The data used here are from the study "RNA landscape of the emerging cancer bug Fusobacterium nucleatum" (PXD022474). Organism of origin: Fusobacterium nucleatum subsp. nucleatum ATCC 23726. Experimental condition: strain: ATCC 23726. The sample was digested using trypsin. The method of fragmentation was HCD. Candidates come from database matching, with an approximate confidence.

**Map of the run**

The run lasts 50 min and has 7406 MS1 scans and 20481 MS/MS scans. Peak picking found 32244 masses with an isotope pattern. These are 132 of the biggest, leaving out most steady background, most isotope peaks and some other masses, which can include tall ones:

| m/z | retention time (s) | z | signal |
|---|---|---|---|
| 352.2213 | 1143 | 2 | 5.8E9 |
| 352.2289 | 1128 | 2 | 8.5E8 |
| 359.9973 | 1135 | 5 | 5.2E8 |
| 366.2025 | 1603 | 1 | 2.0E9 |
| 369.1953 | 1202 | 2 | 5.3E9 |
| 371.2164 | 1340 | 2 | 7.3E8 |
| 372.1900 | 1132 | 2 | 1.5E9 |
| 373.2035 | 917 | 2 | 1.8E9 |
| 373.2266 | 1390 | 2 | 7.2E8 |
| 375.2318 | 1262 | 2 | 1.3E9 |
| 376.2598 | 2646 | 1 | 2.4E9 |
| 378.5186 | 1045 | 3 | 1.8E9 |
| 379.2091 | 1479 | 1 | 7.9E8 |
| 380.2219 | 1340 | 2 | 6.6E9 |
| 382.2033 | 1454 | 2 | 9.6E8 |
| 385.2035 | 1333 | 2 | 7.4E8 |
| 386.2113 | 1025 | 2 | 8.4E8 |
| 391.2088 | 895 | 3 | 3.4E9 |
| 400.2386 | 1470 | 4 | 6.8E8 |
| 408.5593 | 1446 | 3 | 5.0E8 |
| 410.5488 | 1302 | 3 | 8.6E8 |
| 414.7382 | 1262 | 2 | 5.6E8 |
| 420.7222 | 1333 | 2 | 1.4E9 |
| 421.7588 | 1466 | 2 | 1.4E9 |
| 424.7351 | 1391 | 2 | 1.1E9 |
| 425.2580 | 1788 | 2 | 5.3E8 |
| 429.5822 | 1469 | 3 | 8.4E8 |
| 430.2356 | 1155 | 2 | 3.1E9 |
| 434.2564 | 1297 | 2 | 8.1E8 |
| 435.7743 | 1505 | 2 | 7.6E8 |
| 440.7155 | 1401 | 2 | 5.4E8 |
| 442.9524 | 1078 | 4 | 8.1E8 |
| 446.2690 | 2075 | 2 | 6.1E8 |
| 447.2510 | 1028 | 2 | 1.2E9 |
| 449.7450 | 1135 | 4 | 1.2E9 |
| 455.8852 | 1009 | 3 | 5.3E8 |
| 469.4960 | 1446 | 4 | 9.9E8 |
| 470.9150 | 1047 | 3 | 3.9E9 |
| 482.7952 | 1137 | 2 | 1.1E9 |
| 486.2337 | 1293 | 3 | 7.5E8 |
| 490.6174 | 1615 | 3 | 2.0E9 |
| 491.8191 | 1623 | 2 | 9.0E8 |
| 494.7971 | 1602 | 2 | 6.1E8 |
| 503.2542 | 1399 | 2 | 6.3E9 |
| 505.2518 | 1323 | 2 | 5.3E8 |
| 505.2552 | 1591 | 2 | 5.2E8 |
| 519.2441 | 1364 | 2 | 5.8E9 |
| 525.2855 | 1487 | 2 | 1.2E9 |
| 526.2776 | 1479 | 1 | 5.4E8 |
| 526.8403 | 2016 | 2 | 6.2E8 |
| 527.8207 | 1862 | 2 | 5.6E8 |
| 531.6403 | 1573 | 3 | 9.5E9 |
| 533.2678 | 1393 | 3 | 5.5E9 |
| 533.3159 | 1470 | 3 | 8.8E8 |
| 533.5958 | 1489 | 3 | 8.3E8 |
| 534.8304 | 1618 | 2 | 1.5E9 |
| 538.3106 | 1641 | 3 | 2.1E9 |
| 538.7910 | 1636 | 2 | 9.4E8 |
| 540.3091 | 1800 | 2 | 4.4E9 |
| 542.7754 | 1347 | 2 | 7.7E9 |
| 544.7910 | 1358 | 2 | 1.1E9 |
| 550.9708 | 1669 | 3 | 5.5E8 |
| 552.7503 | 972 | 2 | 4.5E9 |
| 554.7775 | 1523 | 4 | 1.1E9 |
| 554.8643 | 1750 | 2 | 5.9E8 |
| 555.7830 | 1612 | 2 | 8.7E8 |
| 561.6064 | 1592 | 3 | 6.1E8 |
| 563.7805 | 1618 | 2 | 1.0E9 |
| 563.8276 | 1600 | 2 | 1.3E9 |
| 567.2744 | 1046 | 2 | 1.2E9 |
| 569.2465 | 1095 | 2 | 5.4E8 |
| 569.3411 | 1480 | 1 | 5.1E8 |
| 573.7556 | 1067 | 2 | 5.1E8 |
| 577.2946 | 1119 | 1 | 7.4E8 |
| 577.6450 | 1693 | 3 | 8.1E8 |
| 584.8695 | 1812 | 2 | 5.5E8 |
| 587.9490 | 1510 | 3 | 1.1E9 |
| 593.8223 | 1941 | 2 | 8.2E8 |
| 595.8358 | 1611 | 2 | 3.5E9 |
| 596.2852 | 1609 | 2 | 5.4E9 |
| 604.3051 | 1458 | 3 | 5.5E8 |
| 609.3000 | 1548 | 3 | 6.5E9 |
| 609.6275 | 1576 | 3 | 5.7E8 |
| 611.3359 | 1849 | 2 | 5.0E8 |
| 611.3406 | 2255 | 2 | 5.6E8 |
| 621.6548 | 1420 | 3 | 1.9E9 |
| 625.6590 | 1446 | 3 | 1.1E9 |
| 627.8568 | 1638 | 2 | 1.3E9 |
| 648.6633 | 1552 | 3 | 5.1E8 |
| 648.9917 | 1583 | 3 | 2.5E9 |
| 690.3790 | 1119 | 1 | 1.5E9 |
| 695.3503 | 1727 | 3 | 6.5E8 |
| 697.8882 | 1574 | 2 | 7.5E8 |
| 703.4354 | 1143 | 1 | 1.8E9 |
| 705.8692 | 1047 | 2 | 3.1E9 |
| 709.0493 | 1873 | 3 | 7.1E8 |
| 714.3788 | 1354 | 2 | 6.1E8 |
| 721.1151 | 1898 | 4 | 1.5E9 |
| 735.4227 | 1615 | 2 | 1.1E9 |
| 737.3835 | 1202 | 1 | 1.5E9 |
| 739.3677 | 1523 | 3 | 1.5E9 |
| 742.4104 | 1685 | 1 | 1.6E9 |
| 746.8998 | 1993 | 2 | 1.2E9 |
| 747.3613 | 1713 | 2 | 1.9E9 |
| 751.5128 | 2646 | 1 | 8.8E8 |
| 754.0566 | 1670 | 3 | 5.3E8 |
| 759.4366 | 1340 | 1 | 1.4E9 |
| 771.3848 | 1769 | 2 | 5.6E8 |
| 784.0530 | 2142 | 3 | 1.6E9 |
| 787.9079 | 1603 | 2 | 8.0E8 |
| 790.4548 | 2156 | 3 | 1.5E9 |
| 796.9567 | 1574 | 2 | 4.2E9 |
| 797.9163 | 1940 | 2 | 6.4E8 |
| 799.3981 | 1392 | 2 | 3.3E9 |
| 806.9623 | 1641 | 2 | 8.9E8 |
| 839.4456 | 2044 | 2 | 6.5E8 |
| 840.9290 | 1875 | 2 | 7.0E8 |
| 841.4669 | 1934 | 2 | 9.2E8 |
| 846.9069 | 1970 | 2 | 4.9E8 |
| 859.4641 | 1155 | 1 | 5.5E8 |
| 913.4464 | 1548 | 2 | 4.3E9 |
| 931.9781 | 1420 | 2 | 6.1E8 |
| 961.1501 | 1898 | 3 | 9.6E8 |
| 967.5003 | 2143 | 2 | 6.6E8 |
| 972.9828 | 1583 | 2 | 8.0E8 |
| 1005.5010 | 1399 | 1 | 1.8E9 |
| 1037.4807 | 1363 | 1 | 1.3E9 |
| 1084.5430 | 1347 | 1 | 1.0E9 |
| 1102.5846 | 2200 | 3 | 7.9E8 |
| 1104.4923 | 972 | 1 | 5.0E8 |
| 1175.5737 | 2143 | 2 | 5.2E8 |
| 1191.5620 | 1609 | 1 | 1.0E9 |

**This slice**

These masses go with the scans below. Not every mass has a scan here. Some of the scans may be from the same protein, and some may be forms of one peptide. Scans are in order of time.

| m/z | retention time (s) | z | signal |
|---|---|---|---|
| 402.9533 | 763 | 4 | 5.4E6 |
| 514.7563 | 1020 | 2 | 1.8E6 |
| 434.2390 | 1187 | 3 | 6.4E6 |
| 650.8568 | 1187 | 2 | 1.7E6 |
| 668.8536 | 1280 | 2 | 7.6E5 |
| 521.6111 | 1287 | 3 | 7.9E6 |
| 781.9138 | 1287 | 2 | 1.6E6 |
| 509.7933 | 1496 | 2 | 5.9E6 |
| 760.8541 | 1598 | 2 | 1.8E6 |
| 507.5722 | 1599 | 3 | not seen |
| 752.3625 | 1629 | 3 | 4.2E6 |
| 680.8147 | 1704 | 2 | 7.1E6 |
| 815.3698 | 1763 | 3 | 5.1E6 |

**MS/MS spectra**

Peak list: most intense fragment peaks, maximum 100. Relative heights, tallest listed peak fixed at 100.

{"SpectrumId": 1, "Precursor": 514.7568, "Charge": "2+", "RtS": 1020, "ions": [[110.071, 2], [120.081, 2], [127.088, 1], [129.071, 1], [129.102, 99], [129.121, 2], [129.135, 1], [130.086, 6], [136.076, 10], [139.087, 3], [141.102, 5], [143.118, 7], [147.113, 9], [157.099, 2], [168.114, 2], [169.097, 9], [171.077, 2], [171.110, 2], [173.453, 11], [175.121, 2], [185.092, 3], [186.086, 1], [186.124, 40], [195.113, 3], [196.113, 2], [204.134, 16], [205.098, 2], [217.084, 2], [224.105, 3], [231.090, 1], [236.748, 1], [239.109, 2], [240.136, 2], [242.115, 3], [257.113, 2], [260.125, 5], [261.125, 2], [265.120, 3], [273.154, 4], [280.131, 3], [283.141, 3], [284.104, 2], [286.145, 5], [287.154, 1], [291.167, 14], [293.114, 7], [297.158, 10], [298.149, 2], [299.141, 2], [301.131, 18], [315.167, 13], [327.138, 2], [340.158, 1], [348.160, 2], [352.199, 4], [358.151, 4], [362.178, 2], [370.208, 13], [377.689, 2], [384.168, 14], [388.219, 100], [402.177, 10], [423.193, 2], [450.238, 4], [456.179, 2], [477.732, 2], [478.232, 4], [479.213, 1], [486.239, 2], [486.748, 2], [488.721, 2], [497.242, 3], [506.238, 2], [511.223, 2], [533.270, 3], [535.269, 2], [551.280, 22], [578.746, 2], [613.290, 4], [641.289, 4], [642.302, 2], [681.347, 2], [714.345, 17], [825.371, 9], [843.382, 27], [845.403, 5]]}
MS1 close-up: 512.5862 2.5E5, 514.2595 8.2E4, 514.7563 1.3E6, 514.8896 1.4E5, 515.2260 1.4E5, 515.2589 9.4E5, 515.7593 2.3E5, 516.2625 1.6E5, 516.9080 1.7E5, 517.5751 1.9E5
Best hit: GKEYYPSGK
P(correct): 99%
Also possible: nothing close
Annotated peaks:
388.219 y4
129.102 y1-18
186.124 b2
843.382 y7
551.280 y5
714.345 y6
204.134 y2
291.167 y3
315.167 b3
370.208 y4-18
297.158 b3-18
136.076 imm Y
147.113 y1
169.097 b2-17
825.371 b7
293.114 internal EY
130.086 y1-17
641.289 b5
478.232 b4
273.154 y3-18
242.115 internal PSG
533.270 y5-18
265.120 internal EY-28
185.092 internal PS
224.105 internal PSG-18
168.114 b2-18
506.238 prec-17^2+
456.179 internal EYY
261.125 internal YP
486.239 y8^2+
157.099 internal PS-28
477.732 y8-17^2+

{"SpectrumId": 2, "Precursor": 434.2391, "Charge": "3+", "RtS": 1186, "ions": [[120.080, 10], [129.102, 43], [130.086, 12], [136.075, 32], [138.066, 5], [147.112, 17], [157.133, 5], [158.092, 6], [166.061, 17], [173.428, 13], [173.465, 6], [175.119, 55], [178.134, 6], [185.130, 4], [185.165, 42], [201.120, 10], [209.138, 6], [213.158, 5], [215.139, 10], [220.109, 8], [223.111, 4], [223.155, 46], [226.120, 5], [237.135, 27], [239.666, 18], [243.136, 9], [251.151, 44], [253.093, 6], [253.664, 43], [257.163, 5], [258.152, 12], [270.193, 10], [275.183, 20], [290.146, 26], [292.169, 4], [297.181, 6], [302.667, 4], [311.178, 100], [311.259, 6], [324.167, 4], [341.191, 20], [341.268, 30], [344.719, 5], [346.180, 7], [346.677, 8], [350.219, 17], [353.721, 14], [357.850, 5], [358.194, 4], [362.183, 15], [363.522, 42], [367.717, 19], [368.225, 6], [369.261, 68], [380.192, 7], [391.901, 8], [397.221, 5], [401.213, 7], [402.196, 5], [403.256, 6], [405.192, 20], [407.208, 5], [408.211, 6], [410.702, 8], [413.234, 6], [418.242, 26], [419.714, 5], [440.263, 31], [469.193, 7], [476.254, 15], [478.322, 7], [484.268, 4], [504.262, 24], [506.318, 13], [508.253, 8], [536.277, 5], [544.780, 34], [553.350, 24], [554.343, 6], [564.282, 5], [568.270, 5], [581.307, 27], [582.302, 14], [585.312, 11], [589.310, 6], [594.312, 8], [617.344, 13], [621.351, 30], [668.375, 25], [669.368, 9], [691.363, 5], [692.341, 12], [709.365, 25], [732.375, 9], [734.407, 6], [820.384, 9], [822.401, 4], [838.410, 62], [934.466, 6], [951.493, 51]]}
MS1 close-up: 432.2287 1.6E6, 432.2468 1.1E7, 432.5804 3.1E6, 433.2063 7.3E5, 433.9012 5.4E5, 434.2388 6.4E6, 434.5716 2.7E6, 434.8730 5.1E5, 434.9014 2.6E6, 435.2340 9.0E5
Best hit: IVHLEQYKDR
P(correct): 99%
Also possible: nothing close
Annotated peaks:
838.410 y6
175.119 y1
951.493 y7
363.522 y8^3+
185.165 a2
544.780 y8^2+
136.075 imm Y
581.307 y4
290.146 y2
418.242 y3
709.365 y5
350.219 b3
476.254 y7^2+
362.183 internal HLE-18
692.341 y5-17
585.312 y9-18^2+
346.677 y5-17^2+
594.312 y9^2+
508.253 internal HLEQ
410.702 y6-18^2+
346.180 y5-18^2+
401.213 y3-17
380.192 internal HLE
934.466 y7-17
158.092 y1-17
564.282 y4-17
213.158 b2
Likely also present: RLVHDLVM(ox)M(ox)R [z=3] - b2 270.193, b3 369.261, y3 469.193, b4 506.318, b5 621.351

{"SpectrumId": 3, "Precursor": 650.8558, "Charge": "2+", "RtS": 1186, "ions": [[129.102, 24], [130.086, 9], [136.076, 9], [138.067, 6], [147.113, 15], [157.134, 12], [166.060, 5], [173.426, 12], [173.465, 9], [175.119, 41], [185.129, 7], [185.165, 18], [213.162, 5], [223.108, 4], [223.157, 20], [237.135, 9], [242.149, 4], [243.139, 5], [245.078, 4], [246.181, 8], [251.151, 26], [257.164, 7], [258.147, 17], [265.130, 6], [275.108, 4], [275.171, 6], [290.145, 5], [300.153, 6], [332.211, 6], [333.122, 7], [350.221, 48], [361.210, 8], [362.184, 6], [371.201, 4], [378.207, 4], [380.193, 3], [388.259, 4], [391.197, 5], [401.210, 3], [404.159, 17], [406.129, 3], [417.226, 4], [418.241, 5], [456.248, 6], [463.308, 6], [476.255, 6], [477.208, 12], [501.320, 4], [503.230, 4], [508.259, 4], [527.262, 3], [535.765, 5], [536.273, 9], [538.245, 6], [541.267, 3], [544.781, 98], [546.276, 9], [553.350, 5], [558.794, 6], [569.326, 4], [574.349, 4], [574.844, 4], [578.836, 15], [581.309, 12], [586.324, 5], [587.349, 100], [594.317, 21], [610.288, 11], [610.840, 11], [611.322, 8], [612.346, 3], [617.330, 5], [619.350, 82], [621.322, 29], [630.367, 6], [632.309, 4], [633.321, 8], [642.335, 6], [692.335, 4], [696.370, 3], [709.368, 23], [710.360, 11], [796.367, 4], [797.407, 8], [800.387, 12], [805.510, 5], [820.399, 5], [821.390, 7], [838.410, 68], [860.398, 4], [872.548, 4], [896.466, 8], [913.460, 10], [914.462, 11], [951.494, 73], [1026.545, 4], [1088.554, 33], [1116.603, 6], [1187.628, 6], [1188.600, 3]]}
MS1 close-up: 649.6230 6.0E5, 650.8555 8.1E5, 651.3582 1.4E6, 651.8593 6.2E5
Same neutral mass as scan 2, in a different charge state and at about the same time. The peaks in common include scan 2's y3, y4, y5, y6, y7, y7^2+, y8^2+ and y9^2+.
Best hit: IVHLEQYKDR
P(correct): 99%
Also possible: nothing close
Annotated peaks:
544.781 y8^2+
951.494 y7
838.410 y6
350.221 b3
175.119 y1
1088.554 y8
251.151 internal HL
709.368 y5
594.317 y9^2+
223.157 internal HL-28
185.165 a2
581.309 y4
237.135 internal VH
136.076 imm Y
536.273 y8-17^2+
821.390 y6-17
476.255 y7^2+
332.211 b3-18
463.308 b4
362.184 internal HLE-18
1187.628 y9
418.241 y3
820.399 y6-18
290.145 y2
213.162 b2
508.259 internal HLEQ
692.335 y5-17
380.193 internal HLE

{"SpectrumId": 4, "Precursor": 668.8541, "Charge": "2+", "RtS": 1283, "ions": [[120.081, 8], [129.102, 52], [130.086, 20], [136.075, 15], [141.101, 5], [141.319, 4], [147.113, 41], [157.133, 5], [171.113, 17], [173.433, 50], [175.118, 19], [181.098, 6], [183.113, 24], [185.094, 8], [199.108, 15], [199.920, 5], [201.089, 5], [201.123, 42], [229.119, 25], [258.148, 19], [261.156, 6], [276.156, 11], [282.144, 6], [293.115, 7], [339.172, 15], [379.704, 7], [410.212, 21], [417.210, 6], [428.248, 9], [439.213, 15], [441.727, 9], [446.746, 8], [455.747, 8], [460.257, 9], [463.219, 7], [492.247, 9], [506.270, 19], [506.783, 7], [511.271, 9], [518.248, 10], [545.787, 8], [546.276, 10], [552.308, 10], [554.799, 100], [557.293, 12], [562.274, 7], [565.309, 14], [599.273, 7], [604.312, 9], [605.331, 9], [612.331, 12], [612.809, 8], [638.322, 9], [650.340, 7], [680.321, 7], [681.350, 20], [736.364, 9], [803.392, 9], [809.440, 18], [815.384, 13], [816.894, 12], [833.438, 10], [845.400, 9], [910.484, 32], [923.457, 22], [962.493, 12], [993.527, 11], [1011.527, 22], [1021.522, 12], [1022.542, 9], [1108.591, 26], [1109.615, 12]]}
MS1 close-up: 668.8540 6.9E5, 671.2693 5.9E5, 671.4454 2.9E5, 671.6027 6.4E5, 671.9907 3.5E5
Best hit: LDPTTKEIYEK
P(correct): 99%
Also possible: nothing close
Annotated peaks:
554.799 y9^2+
129.102 y1-18
201.123 a2
147.113 y1
910.484 y7
1108.591 y9
229.119 b2
1011.527 y8
130.086 y1-17
681.350 y5
258.148 y2-18
506.270 y8^2+
809.440 y6
171.113 internal PT-28
439.213 y3
199.108 internal PT
136.075 imm Y
557.293 internal PTTKE
993.527 y8-18
276.156 y2
552.308 y4
546.276 y9-17^2+
428.248 internal PTTK
545.787 y9-18^2+
455.747 y7^2+
446.746 y7-18^2+
293.115 internal YE
181.098 internal PT-18

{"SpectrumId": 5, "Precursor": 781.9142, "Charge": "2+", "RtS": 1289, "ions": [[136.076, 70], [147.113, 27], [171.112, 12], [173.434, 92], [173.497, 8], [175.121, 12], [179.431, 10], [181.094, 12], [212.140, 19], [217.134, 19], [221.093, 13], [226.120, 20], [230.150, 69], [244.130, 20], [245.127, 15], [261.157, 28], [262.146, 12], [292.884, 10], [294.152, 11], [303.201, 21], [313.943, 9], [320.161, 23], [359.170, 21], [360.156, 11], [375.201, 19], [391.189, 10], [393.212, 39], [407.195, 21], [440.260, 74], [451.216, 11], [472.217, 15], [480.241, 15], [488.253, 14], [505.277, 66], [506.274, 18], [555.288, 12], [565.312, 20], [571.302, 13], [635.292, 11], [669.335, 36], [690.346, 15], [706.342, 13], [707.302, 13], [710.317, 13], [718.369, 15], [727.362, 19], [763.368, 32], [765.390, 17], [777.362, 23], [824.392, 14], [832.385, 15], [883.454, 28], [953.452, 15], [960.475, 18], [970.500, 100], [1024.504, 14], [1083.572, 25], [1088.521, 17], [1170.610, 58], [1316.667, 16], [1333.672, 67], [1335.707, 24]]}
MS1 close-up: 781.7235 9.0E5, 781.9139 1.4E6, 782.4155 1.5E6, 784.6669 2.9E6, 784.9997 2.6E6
Best hit: TKYSISTLNDHGVK
P(correct): 99%
Also possible: nothing close
Annotated peaks:
970.500 y9
440.260 y4
136.076 imm Y
230.150 b2
1333.672 y12
1170.610 y11
393.212 b3
669.335 y6
883.454 y8
147.113 y1
1083.572 y10
303.201 y3
212.140 b2-18
375.201 b3-18
765.390 y7-17
1316.667 y12-17
480.241 b4
953.452 y9-17
555.288 y5
451.216 internal YSIS

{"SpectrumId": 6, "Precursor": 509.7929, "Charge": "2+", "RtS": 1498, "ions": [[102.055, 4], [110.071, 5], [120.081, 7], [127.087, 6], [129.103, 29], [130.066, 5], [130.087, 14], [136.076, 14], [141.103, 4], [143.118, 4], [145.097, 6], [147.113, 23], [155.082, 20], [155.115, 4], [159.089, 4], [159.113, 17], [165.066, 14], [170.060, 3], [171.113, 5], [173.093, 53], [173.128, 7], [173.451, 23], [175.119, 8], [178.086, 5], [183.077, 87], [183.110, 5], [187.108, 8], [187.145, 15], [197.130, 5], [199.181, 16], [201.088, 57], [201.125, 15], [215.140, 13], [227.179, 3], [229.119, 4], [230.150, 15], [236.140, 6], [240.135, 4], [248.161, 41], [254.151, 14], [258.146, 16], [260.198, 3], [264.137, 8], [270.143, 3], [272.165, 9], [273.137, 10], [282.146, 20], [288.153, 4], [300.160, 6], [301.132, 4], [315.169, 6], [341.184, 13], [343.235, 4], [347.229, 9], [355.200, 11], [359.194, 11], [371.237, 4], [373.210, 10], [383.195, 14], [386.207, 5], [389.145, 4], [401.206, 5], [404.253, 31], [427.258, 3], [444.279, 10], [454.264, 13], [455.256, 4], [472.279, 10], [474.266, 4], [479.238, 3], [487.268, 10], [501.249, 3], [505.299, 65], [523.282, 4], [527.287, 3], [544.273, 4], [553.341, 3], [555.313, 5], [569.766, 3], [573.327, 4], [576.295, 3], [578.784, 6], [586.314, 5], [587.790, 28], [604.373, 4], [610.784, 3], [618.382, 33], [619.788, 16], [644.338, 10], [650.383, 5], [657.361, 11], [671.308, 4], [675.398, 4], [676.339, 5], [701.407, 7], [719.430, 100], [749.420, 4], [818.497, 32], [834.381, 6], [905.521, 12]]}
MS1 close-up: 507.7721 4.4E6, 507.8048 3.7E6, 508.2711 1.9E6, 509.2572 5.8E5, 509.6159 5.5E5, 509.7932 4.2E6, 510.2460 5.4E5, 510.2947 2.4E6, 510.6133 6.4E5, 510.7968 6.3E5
Best hit: (ac)-ASVTITGVTK
P(correct): 99%
Also possible: nothing close
Annotated peaks:
719.430 y7
183.077 b2-18
505.299 y5
201.088 b2
173.093 a2
248.161 y2
618.382 y6
818.497 y8
404.253 y4
129.103 y1-18
147.113 y1
282.146 b3-18
159.113 internal SV-28
258.146 internal TGV
187.145 internal TI-28
201.125 internal VT
230.150 y2-18
383.195 b4-18
130.087 y1-17
215.140 internal TI
905.521 y9
359.194 internal TGVT
373.210 a4
272.165 a3
347.229 y3
187.108 internal SV
173.128 internal VT-28
300.160 b3
197.130 internal TI-18
401.206 b4
240.135 internal TGV-18
288.153 internal SVT
270.143 internal SVT-18

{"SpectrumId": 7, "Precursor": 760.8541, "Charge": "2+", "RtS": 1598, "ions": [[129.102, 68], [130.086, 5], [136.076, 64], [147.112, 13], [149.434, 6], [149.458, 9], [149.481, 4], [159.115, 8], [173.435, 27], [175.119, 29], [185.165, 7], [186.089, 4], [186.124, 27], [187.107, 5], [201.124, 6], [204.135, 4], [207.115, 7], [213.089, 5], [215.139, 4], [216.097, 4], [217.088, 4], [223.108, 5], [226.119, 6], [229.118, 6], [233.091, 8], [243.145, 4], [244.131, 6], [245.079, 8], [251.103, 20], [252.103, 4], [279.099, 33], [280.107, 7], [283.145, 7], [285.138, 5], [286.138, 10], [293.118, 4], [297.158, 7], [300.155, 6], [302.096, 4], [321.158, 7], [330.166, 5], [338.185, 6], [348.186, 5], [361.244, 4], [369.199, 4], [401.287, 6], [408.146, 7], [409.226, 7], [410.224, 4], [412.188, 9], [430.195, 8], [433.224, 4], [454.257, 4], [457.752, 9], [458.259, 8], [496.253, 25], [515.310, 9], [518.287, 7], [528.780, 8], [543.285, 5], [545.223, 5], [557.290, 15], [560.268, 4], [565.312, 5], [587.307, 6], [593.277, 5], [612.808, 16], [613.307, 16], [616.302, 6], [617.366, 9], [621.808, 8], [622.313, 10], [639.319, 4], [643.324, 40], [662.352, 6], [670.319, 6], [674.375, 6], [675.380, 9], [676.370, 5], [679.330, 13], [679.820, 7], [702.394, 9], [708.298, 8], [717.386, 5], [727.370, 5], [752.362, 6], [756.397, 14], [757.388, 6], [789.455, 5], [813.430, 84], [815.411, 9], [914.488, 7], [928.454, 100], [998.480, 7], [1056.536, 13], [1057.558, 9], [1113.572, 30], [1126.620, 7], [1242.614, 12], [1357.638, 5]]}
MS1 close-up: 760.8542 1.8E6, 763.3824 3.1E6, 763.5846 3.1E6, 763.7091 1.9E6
Best hit: YDEGKDGLFSAYR
P(correct): 99%
Also possible: nothing close
Annotated peaks:
928.454 y8
813.430 y7
136.076 imm Y
643.324 y5
279.099 b2
1113.572 y10
175.119 y1
186.124 internal GK
496.253 y4
251.103 a2
613.307 y11-17^2+
612.808 y11-18^2+
557.290 y10^2+
756.397 y6
679.330 y12^2+
1056.536 y9
1242.614 y11
622.313 y11^2+ 13C
621.808 y11^2+
528.780 y9^2+
430.195 internal DEGK
245.079 internal DE
408.146 b3
409.226 y3
321.158 y2-17
670.319 y12-18^2+
338.185 y2
244.131 internal KD
1357.638 y12

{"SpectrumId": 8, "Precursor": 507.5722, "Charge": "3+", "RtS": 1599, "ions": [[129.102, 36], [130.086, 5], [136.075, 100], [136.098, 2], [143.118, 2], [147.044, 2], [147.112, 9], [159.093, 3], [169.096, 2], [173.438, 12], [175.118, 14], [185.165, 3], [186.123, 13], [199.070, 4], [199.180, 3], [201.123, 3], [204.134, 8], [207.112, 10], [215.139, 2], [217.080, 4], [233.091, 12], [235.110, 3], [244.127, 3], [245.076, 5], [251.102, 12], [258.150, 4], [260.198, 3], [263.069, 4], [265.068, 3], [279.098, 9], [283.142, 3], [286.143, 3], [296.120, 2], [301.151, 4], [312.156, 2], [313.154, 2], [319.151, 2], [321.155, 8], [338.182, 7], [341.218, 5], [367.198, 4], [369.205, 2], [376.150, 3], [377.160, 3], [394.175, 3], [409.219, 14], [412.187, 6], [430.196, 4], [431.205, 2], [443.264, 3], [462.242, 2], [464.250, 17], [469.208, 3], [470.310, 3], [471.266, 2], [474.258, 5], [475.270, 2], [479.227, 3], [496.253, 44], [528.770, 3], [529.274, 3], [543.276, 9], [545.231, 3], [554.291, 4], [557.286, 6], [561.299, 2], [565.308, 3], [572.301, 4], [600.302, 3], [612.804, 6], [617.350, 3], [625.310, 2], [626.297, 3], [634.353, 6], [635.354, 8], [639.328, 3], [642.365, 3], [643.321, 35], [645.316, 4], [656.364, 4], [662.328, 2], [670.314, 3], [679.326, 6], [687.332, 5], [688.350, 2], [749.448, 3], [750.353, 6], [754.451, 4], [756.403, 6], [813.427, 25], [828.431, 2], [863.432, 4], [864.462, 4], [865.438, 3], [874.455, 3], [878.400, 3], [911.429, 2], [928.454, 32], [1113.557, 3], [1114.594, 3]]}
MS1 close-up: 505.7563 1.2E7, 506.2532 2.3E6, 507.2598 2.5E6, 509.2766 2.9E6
Same neutral mass as scan 7, in a different charge state and at about the same time. The peaks in common include that scan's y5, y6, y7, y8, y9^2+, y10, y10^2+ and y12^2+.
Best hit: YDEGKDGLFSAYR
P(correct): 99%
Also possible: nothing close
Annotated peaks:
136.075 imm Y
496.253 y4
643.321 y5
928.454 y8
813.427 y7
409.219 y3
175.118 y1
186.123 internal GK
251.102 a2
207.112 internal FS-28
279.098 b2
321.155 y2-17
338.182 y2
557.286 y10^2+
679.326 y12^2+
756.403 y6
612.804 y11-18^2+
245.076 internal DE
430.196 internal DEGK
217.080 internal DE-28
301.151 internal GKD
529.274 y9^2+ 13C
1113.557 y10
528.770 y9^2+
235.110 internal FS
244.127 internal KD
626.297 y5-17
479.227 y4-17
878.400 b8
670.314 y12-18^2+
469.208 internal FSAY
313.154 y5-18^2+
625.310 y5-18
911.429 y8-17

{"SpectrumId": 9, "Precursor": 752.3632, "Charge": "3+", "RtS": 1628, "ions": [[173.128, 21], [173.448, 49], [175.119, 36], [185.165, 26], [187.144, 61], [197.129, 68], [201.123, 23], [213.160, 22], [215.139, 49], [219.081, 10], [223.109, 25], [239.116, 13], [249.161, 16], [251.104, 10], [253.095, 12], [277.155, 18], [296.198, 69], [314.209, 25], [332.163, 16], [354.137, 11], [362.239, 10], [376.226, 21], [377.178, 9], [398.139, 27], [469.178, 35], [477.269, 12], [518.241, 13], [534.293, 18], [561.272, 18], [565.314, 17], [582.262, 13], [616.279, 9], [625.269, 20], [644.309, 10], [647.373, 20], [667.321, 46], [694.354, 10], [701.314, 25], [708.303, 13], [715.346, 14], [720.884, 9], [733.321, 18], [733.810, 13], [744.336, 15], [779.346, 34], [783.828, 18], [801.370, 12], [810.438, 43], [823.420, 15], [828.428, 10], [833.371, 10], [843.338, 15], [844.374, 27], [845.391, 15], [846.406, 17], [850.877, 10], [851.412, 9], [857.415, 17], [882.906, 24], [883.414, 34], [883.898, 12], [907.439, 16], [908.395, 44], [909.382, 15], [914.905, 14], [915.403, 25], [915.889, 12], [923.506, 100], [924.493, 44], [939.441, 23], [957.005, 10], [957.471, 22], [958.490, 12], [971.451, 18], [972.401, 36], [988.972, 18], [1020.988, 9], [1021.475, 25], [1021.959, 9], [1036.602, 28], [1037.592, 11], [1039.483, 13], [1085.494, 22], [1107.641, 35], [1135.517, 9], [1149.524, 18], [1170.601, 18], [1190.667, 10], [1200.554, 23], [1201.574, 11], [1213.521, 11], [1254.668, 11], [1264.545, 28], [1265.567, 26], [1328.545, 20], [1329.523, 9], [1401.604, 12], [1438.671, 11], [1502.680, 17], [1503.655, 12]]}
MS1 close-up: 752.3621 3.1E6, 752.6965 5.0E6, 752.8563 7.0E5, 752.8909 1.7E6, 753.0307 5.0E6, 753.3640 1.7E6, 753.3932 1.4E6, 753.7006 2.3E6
Best hit: ITVIYVTHDQIEAM(ox)TM(ox)SDR
P(correct): 99%
Also possible: nothing close
Annotated peaks:
296.198 b3-18
197.129 b2-18
187.144 a2
215.139 b2
175.119 y1
1264.545 y11-64
314.209 b3
915.403 y15^2+ 13C
939.441 y16-64^2+
376.226 internal VIY
1328.545 y11
625.269 y5
1170.601 b10
988.972 y17-64^2+
1149.524 y10-64
783.828 y13^2+
971.451 y16^2+
857.415 b15-18^2+
843.338 y7
914.905 y15^2+
708.303 y6-64
801.370 y14-64^2+
477.269 internal TVIY
1401.604 y12-64
1213.521 y10
833.371 y14^2+
377.178 y3
1020.988 y17^2+

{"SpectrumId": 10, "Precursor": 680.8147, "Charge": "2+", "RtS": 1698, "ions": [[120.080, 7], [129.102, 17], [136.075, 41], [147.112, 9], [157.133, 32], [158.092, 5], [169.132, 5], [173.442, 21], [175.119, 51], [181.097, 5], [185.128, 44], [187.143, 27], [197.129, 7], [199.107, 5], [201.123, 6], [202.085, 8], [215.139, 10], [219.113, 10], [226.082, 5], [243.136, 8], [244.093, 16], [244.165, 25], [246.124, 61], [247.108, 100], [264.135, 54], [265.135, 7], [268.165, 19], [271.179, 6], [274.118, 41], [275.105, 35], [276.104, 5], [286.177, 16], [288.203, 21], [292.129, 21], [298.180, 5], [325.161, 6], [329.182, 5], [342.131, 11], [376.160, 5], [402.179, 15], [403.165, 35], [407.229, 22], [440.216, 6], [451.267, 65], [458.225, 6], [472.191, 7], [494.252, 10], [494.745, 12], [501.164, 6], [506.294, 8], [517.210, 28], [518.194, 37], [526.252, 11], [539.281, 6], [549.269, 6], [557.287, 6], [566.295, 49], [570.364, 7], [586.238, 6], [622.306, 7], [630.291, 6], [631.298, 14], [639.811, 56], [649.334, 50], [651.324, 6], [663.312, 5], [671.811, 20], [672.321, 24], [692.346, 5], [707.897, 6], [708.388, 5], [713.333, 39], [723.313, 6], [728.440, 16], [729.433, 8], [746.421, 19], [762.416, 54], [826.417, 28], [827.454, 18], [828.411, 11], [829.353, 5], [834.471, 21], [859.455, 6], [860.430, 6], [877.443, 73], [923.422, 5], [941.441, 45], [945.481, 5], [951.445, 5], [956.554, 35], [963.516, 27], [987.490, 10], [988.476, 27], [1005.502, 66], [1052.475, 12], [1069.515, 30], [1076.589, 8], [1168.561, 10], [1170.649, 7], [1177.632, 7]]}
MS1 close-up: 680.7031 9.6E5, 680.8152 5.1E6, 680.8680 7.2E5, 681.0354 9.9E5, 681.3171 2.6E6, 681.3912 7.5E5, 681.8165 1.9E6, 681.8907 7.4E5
Best hit: QYQDLM(ox)DYIR
P(correct): 99%
Also possible: nothing close
Annotated peaks:
877.443 y7-64
1005.502 y8-64
451.267 y3
264.135 a2
762.416 y6-64
175.119 y1
649.334 y5-64
566.295 y4
941.441 y7
274.118 b2-18
136.075 imm Y
713.333 y5
518.194 b4-17
403.165 b3-17
275.105 b2-17
1069.515 y8
826.417 y6
517.210 b4-18
288.203 y2
292.129 b2
671.811 prec-18^2+
402.179 b3-18
1052.475 y8-17
526.252 y8-18^2+
1168.561 y9-64
271.179 y2-17
549.269 y4-17
630.291 b5-18
923.422 y7-18
158.092 y1-17
Likely also present: IATIEGSAIVYPK [z=2] - y1 147.112, b2 185.128, y2 244.165, b3 286.177, y3 407.229, y8 834.471, y9 963.516

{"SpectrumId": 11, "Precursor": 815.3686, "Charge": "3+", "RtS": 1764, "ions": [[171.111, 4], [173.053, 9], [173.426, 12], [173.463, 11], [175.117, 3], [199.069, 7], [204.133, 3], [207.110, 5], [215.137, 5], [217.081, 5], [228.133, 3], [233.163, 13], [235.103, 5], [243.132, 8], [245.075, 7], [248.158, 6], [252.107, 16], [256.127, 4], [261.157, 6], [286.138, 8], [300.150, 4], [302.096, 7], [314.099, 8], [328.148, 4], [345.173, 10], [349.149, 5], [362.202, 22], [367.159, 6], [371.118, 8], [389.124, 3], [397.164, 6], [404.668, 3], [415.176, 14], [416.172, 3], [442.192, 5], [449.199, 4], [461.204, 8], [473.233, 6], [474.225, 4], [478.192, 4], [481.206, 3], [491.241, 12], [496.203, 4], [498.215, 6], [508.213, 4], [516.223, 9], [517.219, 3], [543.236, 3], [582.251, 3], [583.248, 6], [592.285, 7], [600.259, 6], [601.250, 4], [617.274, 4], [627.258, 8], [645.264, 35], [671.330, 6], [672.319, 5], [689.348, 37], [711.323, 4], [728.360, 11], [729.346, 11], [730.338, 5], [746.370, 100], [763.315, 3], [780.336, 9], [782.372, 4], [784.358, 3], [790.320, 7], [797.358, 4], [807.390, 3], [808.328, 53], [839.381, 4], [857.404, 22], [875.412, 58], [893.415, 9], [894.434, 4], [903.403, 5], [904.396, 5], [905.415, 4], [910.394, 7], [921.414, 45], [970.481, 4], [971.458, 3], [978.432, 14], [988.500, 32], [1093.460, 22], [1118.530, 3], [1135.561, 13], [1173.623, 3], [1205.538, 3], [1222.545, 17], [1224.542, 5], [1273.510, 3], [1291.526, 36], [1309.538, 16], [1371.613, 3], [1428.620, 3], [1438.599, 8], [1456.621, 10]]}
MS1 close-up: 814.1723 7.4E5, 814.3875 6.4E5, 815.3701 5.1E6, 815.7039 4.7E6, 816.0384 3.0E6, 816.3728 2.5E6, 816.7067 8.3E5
Best hit: HNYTEYLGDESFLEGPTENTK
P(correct): 99%
Also possible: nothing close
Annotated peaks:
746.370 y7
875.412 y8
808.328 b6
921.414 b7
689.348 y6
1291.526 b11-18
645.264 b5
988.500 y9
362.202 y3
857.404 y8-18
1093.460 b9
1222.545 prec^2+
252.107 b2
1309.538 b11
978.432 b8
415.176 b3
1135.561 y10
491.241 y4
729.346 y7-17
728.360 y7-18
1456.621 b12
345.173 y6^2+
893.415 a7
516.223 b4
780.336 a6
1438.599 b12-18
627.258 b5-18
286.138 internal LGD
243.132 internal LE
461.204 b7^2+
592.285 y5
245.075 internal DE
790.320 b6-18
473.233 y4-18
498.215 b4-18
397.164 b3-18
248.158 y2
671.330 y6-18
672.319 y6-17
904.396 b7-17
442.192 internal PTEN
903.403 b7-18
217.081 internal ES
474.225 y4-17
970.481 y9-18
256.127 internal GPT
404.668 b6^2+
1118.530 y10-17
481.206 b8-17^2+
971.458 y9-17

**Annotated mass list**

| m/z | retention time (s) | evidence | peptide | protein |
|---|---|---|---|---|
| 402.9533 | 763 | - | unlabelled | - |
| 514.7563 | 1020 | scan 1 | GKEYYPSGK | MORN repeat protein (D5RBK3) |
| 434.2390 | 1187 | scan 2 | IVHLEQYKDR | ABC transporter, ATP-binding protein (D5RA84) |
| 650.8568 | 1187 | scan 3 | IVHLEQYKDR | ABC transporter, ATP-binding protein (D5RA84) |
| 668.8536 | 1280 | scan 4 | LDPTTKEIYEK | pflB |
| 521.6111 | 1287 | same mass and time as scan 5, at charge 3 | TKYSISTLNDHGVK | mglB |
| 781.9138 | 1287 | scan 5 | TKYSISTLNDHGVK | mglB |
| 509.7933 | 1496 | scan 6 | (ac)-ASVTITGVTK | ABC transporter, ATP-binding protein (D5RA84) |
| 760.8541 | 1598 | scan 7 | YDEGKDGLFSAYR | MORN repeat protein (D5RBK3) |
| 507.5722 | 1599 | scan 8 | YDEGKDGLFSAYR | MORN repeat protein (D5RBK3) |
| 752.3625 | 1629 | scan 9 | ITVIYVTHDQIEAM(ox)TM(ox)SDR | ABC transporter, ATP-binding protein (D5RA84) |
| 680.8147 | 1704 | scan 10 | QYQDLM(ox)DYIR | glgD |
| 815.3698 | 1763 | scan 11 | HNYTEYLGDESFLEGPTENTK | pflB |

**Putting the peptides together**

- Scans 1, 7 and 8: 2 peptides of MORN repeat protein (HMPREF0397_0588, D5RBK3). These scans cover residues 77-85 and 266-278 of its 351 residues.
- Scans 2, 3, 6 and 9: 3 peptides of ABC transporter, ATP-binding protein (HMPREF0397_0119, D5RA84). These scans cover residues 2-11, 124-133 and 189-207 of its 356 residues.
- Scans 4 and 11: 2 peptides of Formate acetyltransferase (pflB, D5RDZ7). These scans cover residues 24-44 and 121-131 of its 743 residues.